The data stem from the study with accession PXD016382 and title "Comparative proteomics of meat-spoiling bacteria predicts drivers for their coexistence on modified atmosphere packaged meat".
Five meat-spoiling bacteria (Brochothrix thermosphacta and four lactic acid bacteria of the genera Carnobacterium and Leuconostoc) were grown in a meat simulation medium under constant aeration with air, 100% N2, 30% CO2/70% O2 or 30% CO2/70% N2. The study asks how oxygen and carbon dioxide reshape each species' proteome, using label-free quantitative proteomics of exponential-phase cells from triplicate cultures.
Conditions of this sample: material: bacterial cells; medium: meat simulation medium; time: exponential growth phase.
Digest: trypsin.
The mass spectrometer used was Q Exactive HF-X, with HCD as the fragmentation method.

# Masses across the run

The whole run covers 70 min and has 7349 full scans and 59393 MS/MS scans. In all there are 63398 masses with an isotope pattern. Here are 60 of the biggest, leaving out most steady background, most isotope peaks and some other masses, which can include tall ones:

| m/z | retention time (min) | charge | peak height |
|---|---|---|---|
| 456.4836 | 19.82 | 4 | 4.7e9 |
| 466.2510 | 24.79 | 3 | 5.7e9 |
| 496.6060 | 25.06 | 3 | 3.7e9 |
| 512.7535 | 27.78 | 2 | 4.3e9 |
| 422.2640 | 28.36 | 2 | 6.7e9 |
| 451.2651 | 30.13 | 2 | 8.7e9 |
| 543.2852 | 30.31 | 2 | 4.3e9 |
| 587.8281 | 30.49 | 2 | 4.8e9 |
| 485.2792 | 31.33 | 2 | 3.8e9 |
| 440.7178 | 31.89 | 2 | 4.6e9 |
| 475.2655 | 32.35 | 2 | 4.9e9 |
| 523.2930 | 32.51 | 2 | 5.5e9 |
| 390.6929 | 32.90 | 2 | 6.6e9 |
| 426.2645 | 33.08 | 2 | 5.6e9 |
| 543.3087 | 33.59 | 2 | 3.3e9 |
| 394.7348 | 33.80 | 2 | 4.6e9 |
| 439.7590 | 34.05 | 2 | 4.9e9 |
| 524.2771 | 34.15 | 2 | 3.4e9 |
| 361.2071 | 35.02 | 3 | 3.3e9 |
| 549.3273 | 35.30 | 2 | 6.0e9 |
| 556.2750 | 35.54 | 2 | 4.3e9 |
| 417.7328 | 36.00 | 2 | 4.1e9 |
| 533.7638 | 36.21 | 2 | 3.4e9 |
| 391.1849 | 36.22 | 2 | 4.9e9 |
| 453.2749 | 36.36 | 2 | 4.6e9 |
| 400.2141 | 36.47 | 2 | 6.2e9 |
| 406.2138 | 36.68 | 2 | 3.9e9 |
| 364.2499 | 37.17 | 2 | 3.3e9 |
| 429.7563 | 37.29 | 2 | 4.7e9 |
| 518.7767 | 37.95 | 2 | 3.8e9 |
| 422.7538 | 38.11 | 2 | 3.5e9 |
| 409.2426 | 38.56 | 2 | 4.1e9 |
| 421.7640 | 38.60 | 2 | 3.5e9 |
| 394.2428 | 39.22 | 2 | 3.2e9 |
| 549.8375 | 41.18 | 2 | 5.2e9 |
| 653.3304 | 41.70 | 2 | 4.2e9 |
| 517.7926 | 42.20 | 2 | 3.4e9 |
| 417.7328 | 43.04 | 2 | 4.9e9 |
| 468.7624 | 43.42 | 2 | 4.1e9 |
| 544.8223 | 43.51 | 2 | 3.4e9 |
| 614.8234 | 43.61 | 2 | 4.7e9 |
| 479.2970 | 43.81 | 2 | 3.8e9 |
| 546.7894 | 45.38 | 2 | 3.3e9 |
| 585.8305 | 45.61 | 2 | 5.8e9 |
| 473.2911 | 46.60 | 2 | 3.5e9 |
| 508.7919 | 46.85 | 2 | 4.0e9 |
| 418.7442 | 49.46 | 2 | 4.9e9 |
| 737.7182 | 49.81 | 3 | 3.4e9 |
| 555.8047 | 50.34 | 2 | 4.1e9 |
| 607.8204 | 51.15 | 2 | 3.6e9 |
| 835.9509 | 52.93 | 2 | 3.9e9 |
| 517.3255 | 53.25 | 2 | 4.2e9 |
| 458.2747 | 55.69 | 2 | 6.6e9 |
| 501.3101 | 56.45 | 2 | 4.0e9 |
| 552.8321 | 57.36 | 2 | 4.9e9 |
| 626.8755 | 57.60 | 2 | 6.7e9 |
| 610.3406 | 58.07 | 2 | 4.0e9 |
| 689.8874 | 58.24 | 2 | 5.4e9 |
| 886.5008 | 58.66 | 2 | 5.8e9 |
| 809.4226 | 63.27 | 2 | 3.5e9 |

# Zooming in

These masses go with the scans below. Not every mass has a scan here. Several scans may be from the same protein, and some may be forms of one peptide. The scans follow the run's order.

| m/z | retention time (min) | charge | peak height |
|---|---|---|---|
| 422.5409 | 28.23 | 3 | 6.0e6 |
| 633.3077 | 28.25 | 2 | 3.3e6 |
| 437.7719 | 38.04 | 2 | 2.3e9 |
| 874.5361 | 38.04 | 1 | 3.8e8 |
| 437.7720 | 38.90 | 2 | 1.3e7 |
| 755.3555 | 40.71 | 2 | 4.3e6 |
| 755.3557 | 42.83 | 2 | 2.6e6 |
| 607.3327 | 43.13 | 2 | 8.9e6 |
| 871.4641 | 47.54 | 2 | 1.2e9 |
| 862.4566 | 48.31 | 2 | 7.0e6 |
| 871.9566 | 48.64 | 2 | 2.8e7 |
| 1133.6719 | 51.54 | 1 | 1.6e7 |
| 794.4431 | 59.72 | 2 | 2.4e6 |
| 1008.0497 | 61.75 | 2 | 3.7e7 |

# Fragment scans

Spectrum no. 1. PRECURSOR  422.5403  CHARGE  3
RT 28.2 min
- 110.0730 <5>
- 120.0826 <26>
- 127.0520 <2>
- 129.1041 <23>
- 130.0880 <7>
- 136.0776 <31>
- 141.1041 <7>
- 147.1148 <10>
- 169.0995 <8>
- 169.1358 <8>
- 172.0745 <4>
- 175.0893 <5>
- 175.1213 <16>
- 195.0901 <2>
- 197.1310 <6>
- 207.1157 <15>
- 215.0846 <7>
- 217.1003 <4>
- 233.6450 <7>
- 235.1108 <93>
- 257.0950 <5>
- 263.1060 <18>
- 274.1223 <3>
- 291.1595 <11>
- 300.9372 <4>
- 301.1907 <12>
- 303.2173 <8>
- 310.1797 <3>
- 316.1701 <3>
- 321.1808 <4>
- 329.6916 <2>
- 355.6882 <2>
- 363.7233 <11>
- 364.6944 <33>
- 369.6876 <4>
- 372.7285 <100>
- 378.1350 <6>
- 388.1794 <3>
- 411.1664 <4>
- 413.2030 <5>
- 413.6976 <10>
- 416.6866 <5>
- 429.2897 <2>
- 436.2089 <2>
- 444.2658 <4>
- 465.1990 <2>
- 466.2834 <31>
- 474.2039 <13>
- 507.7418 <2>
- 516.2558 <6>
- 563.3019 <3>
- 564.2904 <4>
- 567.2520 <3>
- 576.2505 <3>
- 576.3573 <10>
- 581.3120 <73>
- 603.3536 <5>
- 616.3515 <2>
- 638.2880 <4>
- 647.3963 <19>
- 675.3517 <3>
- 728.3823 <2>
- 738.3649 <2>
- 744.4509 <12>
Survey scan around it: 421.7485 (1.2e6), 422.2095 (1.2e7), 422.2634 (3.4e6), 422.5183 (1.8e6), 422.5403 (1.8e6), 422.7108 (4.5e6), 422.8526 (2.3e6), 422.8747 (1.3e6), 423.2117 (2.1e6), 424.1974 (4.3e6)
Proposed peptide: AYGNNAHDIYK
Reliability: weak, 60%
Other candidates: none
Source protein: Stress response regulator gls24 homolog (KIJ12_05060, A0A9Q3SX80), if the peptide is right
Identified fragments: 110.07 imm(H), 129.10 y1-H2O, 130.09 y1-NH3, 136.08 imm(Y), 147.11 y1, 207.12 a2, 217.10 b2-H2O, 235.11 b2, 274.12 b3-H2O, 310.18 y2, 364.69 y6-H2O++, 507.74 y9-NH3++, 516.26 y9++, 675.35 y5, 728.38 y6-H2O

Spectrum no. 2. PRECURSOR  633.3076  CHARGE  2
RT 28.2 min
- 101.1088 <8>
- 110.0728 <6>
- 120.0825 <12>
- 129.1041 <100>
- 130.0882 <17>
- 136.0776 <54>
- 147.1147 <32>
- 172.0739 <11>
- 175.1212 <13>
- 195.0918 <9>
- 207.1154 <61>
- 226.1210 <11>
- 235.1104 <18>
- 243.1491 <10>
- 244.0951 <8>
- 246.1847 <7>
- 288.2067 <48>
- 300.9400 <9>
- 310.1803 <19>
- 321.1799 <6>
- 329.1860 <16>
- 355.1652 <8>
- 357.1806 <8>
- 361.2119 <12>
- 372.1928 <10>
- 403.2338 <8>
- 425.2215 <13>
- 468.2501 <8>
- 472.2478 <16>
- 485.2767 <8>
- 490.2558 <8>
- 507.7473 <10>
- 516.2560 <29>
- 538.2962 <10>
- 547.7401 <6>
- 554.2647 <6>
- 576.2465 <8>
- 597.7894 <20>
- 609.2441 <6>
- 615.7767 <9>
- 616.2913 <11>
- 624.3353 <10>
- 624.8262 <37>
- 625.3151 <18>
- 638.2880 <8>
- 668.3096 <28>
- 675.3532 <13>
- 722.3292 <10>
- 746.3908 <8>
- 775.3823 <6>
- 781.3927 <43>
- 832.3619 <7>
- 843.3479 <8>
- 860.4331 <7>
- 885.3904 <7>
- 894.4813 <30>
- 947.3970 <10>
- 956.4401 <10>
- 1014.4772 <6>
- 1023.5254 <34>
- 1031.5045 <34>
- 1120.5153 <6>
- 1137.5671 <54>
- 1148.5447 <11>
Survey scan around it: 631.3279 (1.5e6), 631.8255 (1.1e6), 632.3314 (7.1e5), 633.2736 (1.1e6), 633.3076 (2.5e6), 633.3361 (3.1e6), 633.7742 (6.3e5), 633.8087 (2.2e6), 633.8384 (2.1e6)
Proposed peptide: AYGNNAHDIYK
Reliability: very strong, 99%
Other candidates: none
Source protein: Stress response regulator gls24 homolog (KIJ12_05060, A0A9Q3SX80)
Identified fragments: 101.11 imm(K), 110.07 imm(H), 129.10 y1-H2O, 130.09 y1-NH3, 136.08 imm(Y), 147.11 y1, 207.12 a2, 235.11 b2, 310.18 y2, 507.75 y9-NH3++, 516.26 y9++, 538.30 y4, 597.79 y10++, 675.35 y5, 746.39 y6, 843.35 b8, 860.43 y7, 956.44 b9, 1014.48 y9-NH3, 1031.50 y9

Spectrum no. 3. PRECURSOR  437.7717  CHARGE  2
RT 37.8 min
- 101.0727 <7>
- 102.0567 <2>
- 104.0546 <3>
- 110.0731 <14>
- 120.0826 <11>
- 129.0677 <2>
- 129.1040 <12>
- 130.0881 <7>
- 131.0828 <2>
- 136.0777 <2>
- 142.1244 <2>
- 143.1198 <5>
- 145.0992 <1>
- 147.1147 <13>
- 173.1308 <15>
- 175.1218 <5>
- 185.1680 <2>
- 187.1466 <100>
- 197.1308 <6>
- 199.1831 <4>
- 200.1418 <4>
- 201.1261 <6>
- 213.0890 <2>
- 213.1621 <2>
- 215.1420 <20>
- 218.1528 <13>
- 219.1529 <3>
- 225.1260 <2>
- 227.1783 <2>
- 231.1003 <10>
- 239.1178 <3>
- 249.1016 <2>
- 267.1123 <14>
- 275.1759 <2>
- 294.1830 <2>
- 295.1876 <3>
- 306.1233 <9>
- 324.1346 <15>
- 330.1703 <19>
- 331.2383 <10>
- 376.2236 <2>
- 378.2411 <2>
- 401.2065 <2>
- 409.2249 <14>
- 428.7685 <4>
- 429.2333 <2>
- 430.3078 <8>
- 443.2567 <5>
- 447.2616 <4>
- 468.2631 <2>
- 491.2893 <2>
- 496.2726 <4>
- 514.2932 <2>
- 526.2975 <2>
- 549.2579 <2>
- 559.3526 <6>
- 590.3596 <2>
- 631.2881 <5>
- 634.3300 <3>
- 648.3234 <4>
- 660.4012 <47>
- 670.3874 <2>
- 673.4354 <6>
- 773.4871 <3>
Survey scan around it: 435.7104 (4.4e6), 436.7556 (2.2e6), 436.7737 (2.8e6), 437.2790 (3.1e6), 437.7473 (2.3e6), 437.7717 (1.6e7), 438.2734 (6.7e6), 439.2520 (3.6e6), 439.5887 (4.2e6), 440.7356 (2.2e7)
Proposed peptide: TLTEVIAK
Reliability: very strong, 99%
Other candidates: none
Source protein: Stress response regulator gls24 homolog (KIJ12_05060, A0A9Q3SX80)
Identified fragments: 102.06 imm(E), 129.10 y1-H2O, 130.09 y1-NH3, 147.11 y1, 185.17 internal VI-CO, 187.15 a2, 197.13 b2-H2O, 200.14 y2-H2O, 201.13 y2-NH3, 213.09 internal TE-H2O, 213.16 internal VI, 215.14 b2, 218.15 y2, 231.10 internal TE, 330.17 internal TEV, 331.24 y3, 378.24 y7-H2O++, 428.77 precursor-H2O++, 430.31 y4, 443.26 internal LTEV, 526.30 b5-H2O, 559.35 y5, 660.40 y6, 773.49 y7

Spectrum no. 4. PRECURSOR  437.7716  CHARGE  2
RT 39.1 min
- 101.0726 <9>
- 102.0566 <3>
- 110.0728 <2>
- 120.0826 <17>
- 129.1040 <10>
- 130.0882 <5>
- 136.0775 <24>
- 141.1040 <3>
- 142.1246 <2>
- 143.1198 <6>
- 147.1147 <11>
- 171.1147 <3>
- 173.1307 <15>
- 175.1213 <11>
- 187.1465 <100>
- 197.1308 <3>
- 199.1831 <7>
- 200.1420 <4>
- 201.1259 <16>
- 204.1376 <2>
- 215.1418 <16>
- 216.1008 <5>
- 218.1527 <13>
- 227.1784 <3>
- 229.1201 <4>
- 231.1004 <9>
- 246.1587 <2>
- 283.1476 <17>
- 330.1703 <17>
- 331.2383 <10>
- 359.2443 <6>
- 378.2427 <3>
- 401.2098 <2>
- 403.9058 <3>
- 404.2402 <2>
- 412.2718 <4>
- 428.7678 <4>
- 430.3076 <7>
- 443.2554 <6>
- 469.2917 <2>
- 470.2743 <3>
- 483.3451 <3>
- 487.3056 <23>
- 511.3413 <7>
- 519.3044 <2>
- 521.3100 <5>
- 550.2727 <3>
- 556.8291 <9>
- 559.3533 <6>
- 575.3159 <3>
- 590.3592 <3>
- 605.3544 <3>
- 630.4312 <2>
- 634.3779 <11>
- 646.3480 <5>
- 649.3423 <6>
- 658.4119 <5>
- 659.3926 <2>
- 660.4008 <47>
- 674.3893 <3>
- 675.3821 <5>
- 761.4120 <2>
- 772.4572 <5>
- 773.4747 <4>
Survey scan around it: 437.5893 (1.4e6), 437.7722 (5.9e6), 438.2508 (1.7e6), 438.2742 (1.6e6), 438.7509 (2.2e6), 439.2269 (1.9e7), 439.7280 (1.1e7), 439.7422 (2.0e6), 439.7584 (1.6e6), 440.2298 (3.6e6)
The same precursor as scan 3. Recurring here: that scan's b2, y1, y2, y3, y4, y5 and y6.
Proposed peptide: TLTEVIAK
Reliability: very strong, 99%
Other candidates: none
Source protein: Stress response regulator gls24 homolog (KIJ12_05060, A0A9Q3SX80)
Identified fragments: 102.06 imm(E), 129.10 y1-H2O, 130.09 y1-NH3, 147.11 y1, 187.15 a2, 197.13 b2-H2O, 200.14 y2-H2O, 201.13 y2-NH3, 215.14 b2, 218.15 y2, 229.12 internal EV, 231.10 internal TE, 330.17 internal TEV, 331.24 y3, 378.24 y7-H2O++, 428.77 precursor-H2O++, 430.31 y4, 443.26 internal LTEV, 559.35 y5, 660.40 y6

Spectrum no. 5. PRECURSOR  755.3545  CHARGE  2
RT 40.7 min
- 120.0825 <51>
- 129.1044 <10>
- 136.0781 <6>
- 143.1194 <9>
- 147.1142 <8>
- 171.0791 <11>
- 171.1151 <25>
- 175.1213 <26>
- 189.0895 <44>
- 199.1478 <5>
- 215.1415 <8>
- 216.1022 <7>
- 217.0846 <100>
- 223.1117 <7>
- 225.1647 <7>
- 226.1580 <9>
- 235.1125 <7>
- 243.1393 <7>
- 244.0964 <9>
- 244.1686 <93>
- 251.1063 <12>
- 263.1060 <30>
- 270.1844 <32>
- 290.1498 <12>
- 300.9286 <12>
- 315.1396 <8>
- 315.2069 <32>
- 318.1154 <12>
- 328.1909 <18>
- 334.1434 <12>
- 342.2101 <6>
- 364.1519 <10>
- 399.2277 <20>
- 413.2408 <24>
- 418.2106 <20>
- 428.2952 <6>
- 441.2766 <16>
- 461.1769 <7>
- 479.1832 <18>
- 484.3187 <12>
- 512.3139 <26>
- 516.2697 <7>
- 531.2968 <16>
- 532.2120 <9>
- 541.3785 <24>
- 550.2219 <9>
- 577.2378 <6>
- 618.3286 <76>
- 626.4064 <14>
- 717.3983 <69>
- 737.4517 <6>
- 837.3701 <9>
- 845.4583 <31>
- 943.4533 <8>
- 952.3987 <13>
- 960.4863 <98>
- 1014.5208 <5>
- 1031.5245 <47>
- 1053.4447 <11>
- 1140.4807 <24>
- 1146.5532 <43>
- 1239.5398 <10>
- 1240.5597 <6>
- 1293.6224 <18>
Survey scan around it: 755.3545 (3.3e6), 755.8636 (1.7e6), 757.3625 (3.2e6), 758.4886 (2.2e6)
Proposed peptide: SEFDADQVSLQDR
Reliability: very strong, 99%
Other candidates: none
Source protein: Stress response regulator gls24 homolog (KIJ12_05060, A0A9Q3SX80)
Identified fragments: 120.08 imm(F), 175.12 y1, 189.09 a2, 216.10 internal DQ-CO, 217.08 b2, 235.11 internal FD-CO, 244.10 internal DQ, 263.11 internal FD, 290.15 y2, 334.14 internal FDA, 364.15 b3, 418.21 y3, 461.18 b4-H2O, 479.18 b4, 516.27 y9++, 531.30 y4, 532.21 b5-H2O, 550.22 b5, 618.33 y5, 717.40 y6, 845.46 y7, 943.45 y8-NH3, 960.49 y8, 1031.52 y9, 1146.55 y10, 1293.62 y11

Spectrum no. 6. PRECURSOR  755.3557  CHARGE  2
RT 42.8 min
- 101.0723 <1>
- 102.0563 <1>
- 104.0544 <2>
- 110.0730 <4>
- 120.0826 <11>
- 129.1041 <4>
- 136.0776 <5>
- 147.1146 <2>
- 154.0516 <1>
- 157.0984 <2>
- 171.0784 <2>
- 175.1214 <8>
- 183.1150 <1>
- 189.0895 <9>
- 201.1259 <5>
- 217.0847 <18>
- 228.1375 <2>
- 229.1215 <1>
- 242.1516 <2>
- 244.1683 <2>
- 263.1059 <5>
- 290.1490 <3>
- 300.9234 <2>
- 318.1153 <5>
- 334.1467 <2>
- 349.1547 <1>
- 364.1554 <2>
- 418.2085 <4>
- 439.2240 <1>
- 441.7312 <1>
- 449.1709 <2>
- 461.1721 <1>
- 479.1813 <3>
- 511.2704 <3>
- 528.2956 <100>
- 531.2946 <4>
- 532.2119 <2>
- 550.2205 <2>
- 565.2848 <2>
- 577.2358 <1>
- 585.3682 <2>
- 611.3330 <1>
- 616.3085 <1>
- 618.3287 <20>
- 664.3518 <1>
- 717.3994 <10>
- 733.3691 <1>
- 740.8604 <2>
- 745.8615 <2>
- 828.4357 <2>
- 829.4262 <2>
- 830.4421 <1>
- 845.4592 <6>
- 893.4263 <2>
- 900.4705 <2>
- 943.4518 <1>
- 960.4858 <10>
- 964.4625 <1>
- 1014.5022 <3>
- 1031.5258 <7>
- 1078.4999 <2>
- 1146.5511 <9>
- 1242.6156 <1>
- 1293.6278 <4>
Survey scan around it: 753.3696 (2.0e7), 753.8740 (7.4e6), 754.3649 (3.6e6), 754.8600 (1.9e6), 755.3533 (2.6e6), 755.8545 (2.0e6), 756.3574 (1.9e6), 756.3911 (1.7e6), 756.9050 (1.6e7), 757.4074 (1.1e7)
Same precursor as scan 5, but 2 min later. The peaks in common include that scan's y4, y5, y6, y7, y8, y9, y10 and y11.
Proposed peptide: SEFDADQVSLQDR
Reliability: very strong, 99%
Other candidates: none
Source protein: Stress response regulator gls24 homolog (KIJ12_05060, A0A9Q3SX80)
Identified fragments: 101.07 imm(Q), 102.06 imm(E), 120.08 imm(F), 175.12 y1, 183.12 internal SL-H2O, 189.09 a2, 201.13 internal SL, 217.08 b2, 228.14 internal QV, 242.15 internal LQ, 263.11 internal FD, 290.15 y2, 334.15 internal FDA, 364.16 b3, 418.21 y3, 449.17 internal FDAD, 461.17 b4-H2O, 479.18 b4, 531.29 y4, 532.21 b5-H2O, 550.22 b5, 618.33 y5, 717.40 y6, 828.44 y7-NH3, 845.46 y7, 943.45 y8-NH3, 960.49 y8, 1014.50 y9-NH3, 1031.53 y9, 1146.55 y10, 1293.63 y11

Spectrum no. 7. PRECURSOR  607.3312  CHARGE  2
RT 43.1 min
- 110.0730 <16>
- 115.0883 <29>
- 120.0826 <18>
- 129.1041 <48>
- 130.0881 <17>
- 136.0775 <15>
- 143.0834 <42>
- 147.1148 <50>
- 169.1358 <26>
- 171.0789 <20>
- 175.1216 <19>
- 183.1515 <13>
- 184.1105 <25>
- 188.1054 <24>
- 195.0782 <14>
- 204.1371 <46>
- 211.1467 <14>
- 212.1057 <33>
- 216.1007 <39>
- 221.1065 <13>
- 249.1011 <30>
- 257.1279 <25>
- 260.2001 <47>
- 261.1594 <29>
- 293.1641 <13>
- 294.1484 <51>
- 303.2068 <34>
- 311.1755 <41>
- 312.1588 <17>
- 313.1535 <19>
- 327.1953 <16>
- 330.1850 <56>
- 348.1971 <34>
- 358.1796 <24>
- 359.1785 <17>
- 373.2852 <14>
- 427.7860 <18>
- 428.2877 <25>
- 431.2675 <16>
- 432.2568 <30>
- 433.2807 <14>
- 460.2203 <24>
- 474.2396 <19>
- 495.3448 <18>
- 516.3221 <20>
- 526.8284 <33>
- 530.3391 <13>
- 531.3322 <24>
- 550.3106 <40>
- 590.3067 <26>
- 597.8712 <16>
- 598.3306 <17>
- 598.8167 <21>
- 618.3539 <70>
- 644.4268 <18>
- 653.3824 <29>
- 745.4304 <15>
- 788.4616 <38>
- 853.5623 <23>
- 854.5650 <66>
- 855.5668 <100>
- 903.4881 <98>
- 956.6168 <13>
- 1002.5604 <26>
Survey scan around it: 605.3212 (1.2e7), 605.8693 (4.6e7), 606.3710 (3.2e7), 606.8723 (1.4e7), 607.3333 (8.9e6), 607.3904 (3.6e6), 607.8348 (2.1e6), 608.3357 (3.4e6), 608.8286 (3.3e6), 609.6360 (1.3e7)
Proposed peptide: NPVDGISVEVGK
Reliability: very strong, 99%
Other candidates: none
Source protein: Stress response regulator gls24 homolog (KIJ12_05060, A0A9Q3SX80)
Identified fragments: 129.10 y1-H2O, 130.09 y1-NH3, 147.11 y1, 184.11 a2, 195.08 b2-NH3, 204.14 y2, 212.11 b2, 293.16 b3-H2O, 294.15 b3-NH3, 303.21 y3, 311.18 b3, 312.16 internal PVD, 550.31 y11++, 598.33 precursor-H2O++, 598.82 precursor-NH3++, 618.35 y6, 788.46 y8, 903.49 y9, 1002.56 y10

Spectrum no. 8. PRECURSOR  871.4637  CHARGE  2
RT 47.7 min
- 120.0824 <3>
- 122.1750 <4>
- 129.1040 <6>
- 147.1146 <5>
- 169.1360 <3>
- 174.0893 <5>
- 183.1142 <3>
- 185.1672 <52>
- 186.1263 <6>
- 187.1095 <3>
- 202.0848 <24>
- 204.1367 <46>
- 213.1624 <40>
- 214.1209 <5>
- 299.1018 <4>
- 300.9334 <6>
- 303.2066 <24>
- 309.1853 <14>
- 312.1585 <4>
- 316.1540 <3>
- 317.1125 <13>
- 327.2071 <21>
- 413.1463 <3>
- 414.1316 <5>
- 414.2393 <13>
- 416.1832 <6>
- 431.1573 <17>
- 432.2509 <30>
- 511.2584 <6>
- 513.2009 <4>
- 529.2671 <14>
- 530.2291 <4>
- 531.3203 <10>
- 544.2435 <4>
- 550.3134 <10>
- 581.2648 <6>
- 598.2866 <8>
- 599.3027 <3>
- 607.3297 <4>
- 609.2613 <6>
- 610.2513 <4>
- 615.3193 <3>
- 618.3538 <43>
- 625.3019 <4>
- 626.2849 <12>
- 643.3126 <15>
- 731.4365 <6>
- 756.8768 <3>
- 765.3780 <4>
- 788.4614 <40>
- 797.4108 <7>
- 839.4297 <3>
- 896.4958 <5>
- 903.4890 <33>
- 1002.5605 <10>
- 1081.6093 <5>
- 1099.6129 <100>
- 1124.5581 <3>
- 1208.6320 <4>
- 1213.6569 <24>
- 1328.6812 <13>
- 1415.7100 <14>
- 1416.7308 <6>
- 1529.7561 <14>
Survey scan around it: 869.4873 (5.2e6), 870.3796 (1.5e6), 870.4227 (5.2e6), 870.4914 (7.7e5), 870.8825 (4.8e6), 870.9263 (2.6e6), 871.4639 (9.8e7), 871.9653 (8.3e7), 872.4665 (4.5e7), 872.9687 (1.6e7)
Against scan 7, this peptide measures about 528.27 Da heavier. The peaks in common include that scan's y1, y2, y3, y6, y8, y9, y10 and y11++. Moved by the same mass: that scan's b3 to 839.43 (b8 here).
Proposed peptide: IVNSDNPVDGISVEVGK
Reliability: very strong, 99%
Other candidates: none
Source protein: Stress response regulator gls24 homolog (KIJ12_05060, A0A9Q3SX80)
Identified fragments: 129.10 y1-H2O, 147.11 y1, 174.09 internal NS-CO, 185.17 a2, 186.13 y2-H2O, 187.11 y2-NH3, 202.08 internal NS, 204.14 y2, 213.16 b2, 214.12 internal VN, 299.10 internal NSD-H2O, 303.21 y3, 312.16 internal PVD, 316.15 internal SVE, 317.11 internal NSD, 327.21 b3, 414.24 b4, 416.18 internal VNSD, 431.16 internal NSDN, 432.25 y4, 511.26 b5-H2O, 529.27 b5, 531.32 y5, 550.31 y11++, 607.33 y12++, 615.32 a6, 618.35 y6, 625.30 b6-H2O, 626.28 b6-NH3, 643.31 b6, 731.44 y7, 756.88 y15-NH3++, 765.38 y15++, 788.46 y8, 839.43 b8, 903.49 y9, 1002.56 y10, 1081.61 y11-H2O, 1099.61 y11, 1213.66 y12, 1328.68 y13, 1415.71 y14, 1529.76 y15

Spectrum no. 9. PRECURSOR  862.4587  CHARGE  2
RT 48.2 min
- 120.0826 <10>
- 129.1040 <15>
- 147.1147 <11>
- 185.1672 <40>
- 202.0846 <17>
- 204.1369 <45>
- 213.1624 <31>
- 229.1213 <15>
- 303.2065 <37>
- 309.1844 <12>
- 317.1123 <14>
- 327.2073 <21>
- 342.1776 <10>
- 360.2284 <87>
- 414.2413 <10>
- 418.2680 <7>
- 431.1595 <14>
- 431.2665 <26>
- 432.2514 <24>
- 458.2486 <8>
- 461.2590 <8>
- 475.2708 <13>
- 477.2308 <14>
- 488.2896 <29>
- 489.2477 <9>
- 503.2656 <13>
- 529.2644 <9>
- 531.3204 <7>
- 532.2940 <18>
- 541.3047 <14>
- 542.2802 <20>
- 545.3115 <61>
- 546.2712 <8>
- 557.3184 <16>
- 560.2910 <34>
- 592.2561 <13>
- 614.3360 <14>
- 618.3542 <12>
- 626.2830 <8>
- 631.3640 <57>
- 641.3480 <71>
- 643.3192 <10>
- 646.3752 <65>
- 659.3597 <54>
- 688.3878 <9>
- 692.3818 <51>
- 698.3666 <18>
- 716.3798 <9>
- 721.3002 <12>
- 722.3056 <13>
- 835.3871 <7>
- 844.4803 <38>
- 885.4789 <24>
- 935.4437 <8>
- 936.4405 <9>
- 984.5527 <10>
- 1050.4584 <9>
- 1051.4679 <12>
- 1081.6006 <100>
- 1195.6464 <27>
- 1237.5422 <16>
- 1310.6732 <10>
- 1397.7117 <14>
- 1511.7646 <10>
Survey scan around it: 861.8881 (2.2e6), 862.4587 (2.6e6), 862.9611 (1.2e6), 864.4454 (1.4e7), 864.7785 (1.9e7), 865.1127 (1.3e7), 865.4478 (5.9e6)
Compared with scan 8, the neutral mass is about 18.01 Da lighter. Recurring here: scan 8's b5, b6, y1, y2, y3, y4, y5 and y6. Moved by the same mass, divided by the ion's charge: scan 8's y9 to 885.48, y10 to 984.55, y11 to 1081.60, y11++ to 541.30, y12 to 1195.65.
Proposed peptide: IVNSDNPVD[-18.0106]GISVEVGK
Reliability: strong, 85%
Other candidates: none
Source protein: Stress response regulator gls24 homolog (KIJ12_05060, A0A9Q3SX80)
Identified fragments: 129.10 y1-H2O, 147.11 y1, 185.17 a2, 204.14 y2, 213.16 b2, 303.21 y3, 317.11 internal NSD, 327.21 b3, 414.24 b4, 431.16 internal NSDN, 432.25 y4, 529.26 b5, 531.32 y5, 532.29 y11-H2O++, 541.30 y11++, 618.35 y6, 626.28 b6-NH3, 643.32 b6, 885.48 y9, 984.55 y10, 1081.60 y11, 1195.65 y12, 1310.67 y13, 1397.71 y14, 1511.76 y15

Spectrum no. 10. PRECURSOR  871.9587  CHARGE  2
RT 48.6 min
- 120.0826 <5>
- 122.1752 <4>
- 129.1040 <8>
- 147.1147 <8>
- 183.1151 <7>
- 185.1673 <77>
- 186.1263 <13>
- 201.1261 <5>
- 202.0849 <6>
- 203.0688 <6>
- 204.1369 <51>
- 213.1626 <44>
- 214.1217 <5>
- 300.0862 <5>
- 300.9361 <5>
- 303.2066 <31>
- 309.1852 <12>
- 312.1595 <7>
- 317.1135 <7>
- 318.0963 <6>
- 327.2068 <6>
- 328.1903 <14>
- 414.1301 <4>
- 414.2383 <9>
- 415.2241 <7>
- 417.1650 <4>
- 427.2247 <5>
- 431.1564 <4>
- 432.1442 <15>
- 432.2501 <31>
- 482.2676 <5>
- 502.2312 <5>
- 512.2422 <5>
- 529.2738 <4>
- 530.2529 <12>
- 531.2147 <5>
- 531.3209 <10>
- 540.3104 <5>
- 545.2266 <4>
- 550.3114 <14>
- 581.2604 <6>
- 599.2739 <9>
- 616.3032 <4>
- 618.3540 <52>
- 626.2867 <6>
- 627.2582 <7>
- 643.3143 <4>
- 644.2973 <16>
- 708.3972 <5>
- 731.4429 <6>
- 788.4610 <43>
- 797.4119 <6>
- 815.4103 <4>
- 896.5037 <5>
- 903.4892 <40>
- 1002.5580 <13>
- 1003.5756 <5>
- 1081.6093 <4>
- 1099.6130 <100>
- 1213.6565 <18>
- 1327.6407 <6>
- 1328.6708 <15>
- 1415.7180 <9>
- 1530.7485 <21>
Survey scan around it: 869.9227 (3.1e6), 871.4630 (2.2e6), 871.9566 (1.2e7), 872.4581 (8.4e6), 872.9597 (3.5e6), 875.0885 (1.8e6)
Relative to scan 8, this peptide measures about 0.99 Da heavier. Shared peaks include scan 8's y7, y8, y9, y10, y11, y11++, y12 and y14. Moved by the same mass: that scan's b3 to 328.19, b4 to 415.22, b5 to 530.25, b6 to 644.30, y15 to 1530.75.
Proposed peptide: IVN[+0.9840]SDNPVDGISVEVGK
Reliability: very strong, 99%
Other candidates: none
Source protein: Stress response regulator gls24 homolog (KIJ12_05060, A0A9Q3SX80)
Identified fragments: 129.10 y1-H2O, 147.11 y1, 183.12 internal IS-H2O, 185.17 a2, 186.13 y2-H2O, 201.13 internal IS, 203.07 internal N[+0.9840]S, 204.14 y2, 213.16 b2, 300.09 internal N[+0.9840]SD-H2O, 303.21 y3, 312.16 internal PVD, 317.11 internal SDN, 318.10 internal N[+0.9840]SD, 328.19 b3, 414.24 y4-H2O, 415.22 b4, 417.17 internal VN[+0.9840]SD, 432.14 internal N[+0.9840]SDN, 432.25 y4, 482.27 internal PVDGI, 512.24 b5-H2O, 530.25 b5, 531.32 y5, 550.31 y11++, 616.30 a6, 618.35 y6, 626.29 b6-H2O, 644.30 b6, 731.44 y7, 788.46 y8, 815.41 y16++, 903.49 y9, 1002.56 y10, 1081.61 y11-H2O, 1099.61 y11, 1213.66 y12, 1415.72 y14, 1530.75 y15

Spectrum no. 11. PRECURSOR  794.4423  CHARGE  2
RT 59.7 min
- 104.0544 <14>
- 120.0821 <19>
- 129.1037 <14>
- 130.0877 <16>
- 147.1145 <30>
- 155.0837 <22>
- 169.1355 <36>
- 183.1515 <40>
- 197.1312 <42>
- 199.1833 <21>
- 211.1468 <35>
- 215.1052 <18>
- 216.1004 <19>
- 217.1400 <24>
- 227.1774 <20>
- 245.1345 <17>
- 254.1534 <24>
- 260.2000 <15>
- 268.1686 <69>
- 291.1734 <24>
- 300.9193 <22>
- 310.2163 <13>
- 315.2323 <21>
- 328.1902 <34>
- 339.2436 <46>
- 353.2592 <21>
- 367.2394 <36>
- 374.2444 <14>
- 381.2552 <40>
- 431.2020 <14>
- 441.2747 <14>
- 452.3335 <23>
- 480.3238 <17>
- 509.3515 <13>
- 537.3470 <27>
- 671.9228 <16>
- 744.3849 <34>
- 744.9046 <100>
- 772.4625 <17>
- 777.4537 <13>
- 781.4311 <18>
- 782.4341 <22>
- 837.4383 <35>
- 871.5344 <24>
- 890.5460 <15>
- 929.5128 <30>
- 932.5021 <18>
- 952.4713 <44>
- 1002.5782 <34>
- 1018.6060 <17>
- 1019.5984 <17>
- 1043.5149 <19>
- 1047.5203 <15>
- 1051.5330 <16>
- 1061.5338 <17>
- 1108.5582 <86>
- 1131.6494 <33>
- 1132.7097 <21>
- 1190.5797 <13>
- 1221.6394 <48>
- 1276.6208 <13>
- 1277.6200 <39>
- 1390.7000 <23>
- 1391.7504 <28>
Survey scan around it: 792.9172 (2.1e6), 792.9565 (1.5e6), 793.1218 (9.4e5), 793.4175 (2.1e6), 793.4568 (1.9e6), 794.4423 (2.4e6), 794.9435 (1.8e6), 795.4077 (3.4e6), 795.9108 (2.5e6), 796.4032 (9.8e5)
Proposed peptide: VPGLLGVDGGFMANIK
Reliability: very strong, 99%
Other candidates: none
Source protein: Stress response regulator gls24 homolog (KIJ12_05060, A0A9Q3SX80)
Identified fragments: 104.05 imm(M), 120.08 imm(F), 129.10 y1-H2O, 130.09 y1-NH3, 147.11 y1, 169.14 a2, 197.13 b2, 254.15 b3, 260.20 y2, 268.17 internal PGL, 339.24 a4, 367.24 b4, 374.24 y3, 381.26 internal PGLL, 480.32 b5, 509.35 a6, 537.35 b6, 744.90 y15++, 837.44 y8, 952.47 y9, 1051.53 y10, 1108.56 y11, 1221.64 y12, 1391.75 y14

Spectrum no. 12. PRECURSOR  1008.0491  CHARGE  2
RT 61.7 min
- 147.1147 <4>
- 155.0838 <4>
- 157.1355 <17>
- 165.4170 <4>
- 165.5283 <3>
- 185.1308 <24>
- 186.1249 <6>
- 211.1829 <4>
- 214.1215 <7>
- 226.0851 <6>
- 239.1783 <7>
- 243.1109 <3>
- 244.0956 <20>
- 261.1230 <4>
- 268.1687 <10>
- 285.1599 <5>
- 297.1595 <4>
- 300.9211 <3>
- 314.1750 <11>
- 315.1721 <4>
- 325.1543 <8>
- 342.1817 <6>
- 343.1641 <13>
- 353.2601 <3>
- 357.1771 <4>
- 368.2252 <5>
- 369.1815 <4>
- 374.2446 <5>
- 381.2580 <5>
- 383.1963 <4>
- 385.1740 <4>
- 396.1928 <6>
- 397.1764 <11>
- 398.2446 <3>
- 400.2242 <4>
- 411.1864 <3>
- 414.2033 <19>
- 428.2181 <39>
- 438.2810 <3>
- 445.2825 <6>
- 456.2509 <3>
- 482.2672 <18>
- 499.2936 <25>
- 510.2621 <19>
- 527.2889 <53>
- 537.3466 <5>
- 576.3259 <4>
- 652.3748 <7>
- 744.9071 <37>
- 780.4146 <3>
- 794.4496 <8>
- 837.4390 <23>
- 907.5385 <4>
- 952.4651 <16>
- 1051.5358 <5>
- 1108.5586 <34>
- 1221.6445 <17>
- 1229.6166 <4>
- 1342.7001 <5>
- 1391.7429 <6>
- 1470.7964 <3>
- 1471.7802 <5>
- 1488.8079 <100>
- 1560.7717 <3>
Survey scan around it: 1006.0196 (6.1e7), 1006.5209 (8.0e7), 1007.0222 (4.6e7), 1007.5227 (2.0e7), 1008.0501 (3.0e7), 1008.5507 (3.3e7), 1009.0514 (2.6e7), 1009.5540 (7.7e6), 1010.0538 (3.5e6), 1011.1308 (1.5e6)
Against scan 11, the neutral mass is about 427.21 Da heavier. Recurring here: scan 11's y3, y8, y9, y10, y11, y12, y14 and y15++. Shifted by that mass: scan 11's b4 to 794.45 (b8 here), b5 to 907.54 (b9 here).
Proposed peptide: AIENVPGLLGVDGGFMANIK
Reliability: very strong, 99%
Other candidates: none
Source protein: Stress response regulator gls24 homolog (KIJ12_05060, A0A9Q3SX80)
Identified fragments: 147.11 y1, 155.08 internal PG, 157.14 a2, 185.13 b2, 186.12 internal NV-CO, 214.12 internal NV, 226.09 internal EN-H2O, 244.10 internal EN, 268.17 internal PGL, 314.18 b3, 325.15 internal ENV-H2O, 343.16 internal ENV, 374.24 y3, 400.22 a4, 428.22 b4, 445.28 y4, 456.25 internal IENV, 499.29 a5, 510.26 b5-NH3, 527.29 b5, 537.35 internal PGLLGV, 576.33 y5, 744.91 y15++, 780.41 y7, 794.45 b8, 837.44 y8, 907.54 b9, 952.47 y9, 1051.54 y10, 1108.56 y11, 1221.64 y12, 1391.74 y14, 1470.80 y15-H2O, 1471.78 y15-NH3, 1488.81 y15

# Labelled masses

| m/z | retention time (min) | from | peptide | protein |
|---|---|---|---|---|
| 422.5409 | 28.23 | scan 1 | AYGNNAHDIYK (uncertain) | Stress response regulator gls24 homolog (A0A9Q3SX80), if the peptide is right |
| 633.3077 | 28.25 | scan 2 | AYGNNAHDIYK | Stress response regulator gls24 homolog (A0A9Q3SX80) |
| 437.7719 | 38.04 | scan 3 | TLTEVIAK | Stress response regulator gls24 homolog (A0A9Q3SX80) |
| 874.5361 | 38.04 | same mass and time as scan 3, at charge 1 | TLTEVIAK | Stress response regulator gls24 homolog (A0A9Q3SX80) |
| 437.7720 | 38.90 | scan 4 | TLTEVIAK | Stress response regulator gls24 homolog (A0A9Q3SX80) |
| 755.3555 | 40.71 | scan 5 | SEFDADQVSLQDR | Stress response regulator gls24 homolog (A0A9Q3SX80) |
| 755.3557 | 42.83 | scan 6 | SEFDADQVSLQDR | Stress response regulator gls24 homolog (A0A9Q3SX80) |
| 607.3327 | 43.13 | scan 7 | NPVDGISVEVGK | Stress response regulator gls24 homolog (A0A9Q3SX80) |
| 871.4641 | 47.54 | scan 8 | IVNSDNPVDGISVEVGK | Stress response regulator gls24 homolog (A0A9Q3SX80) |
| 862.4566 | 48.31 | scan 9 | IVNSDNPVD[-18.0106]GISVEVGK | Stress response regulator gls24 homolog (A0A9Q3SX80) |
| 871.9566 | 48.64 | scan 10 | IVN[+0.9840]SDNPVDGISVEVGK | Stress response regulator gls24 homolog (A0A9Q3SX80) |
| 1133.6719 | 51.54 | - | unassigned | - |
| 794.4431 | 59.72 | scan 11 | VPGLLGVDGGFMANIK | Stress response regulator gls24 homolog (A0A9Q3SX80) |
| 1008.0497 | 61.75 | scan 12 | AIENVPGLLGVDGGFMANIK | Stress response regulator gls24 homolog (A0A9Q3SX80) |

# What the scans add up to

- Scans 2, 3, 4, 5, 6, 7, 8, 9, 10, 11 and 12: 7 peptides of Stress response regulator gls24 homolog (KIJ12_05060, A0A9Q3SX80). These scans cover residues 34-53, 56-72, 84-102 and 126-138 of its 173 residues. Scan 1 may belong here too.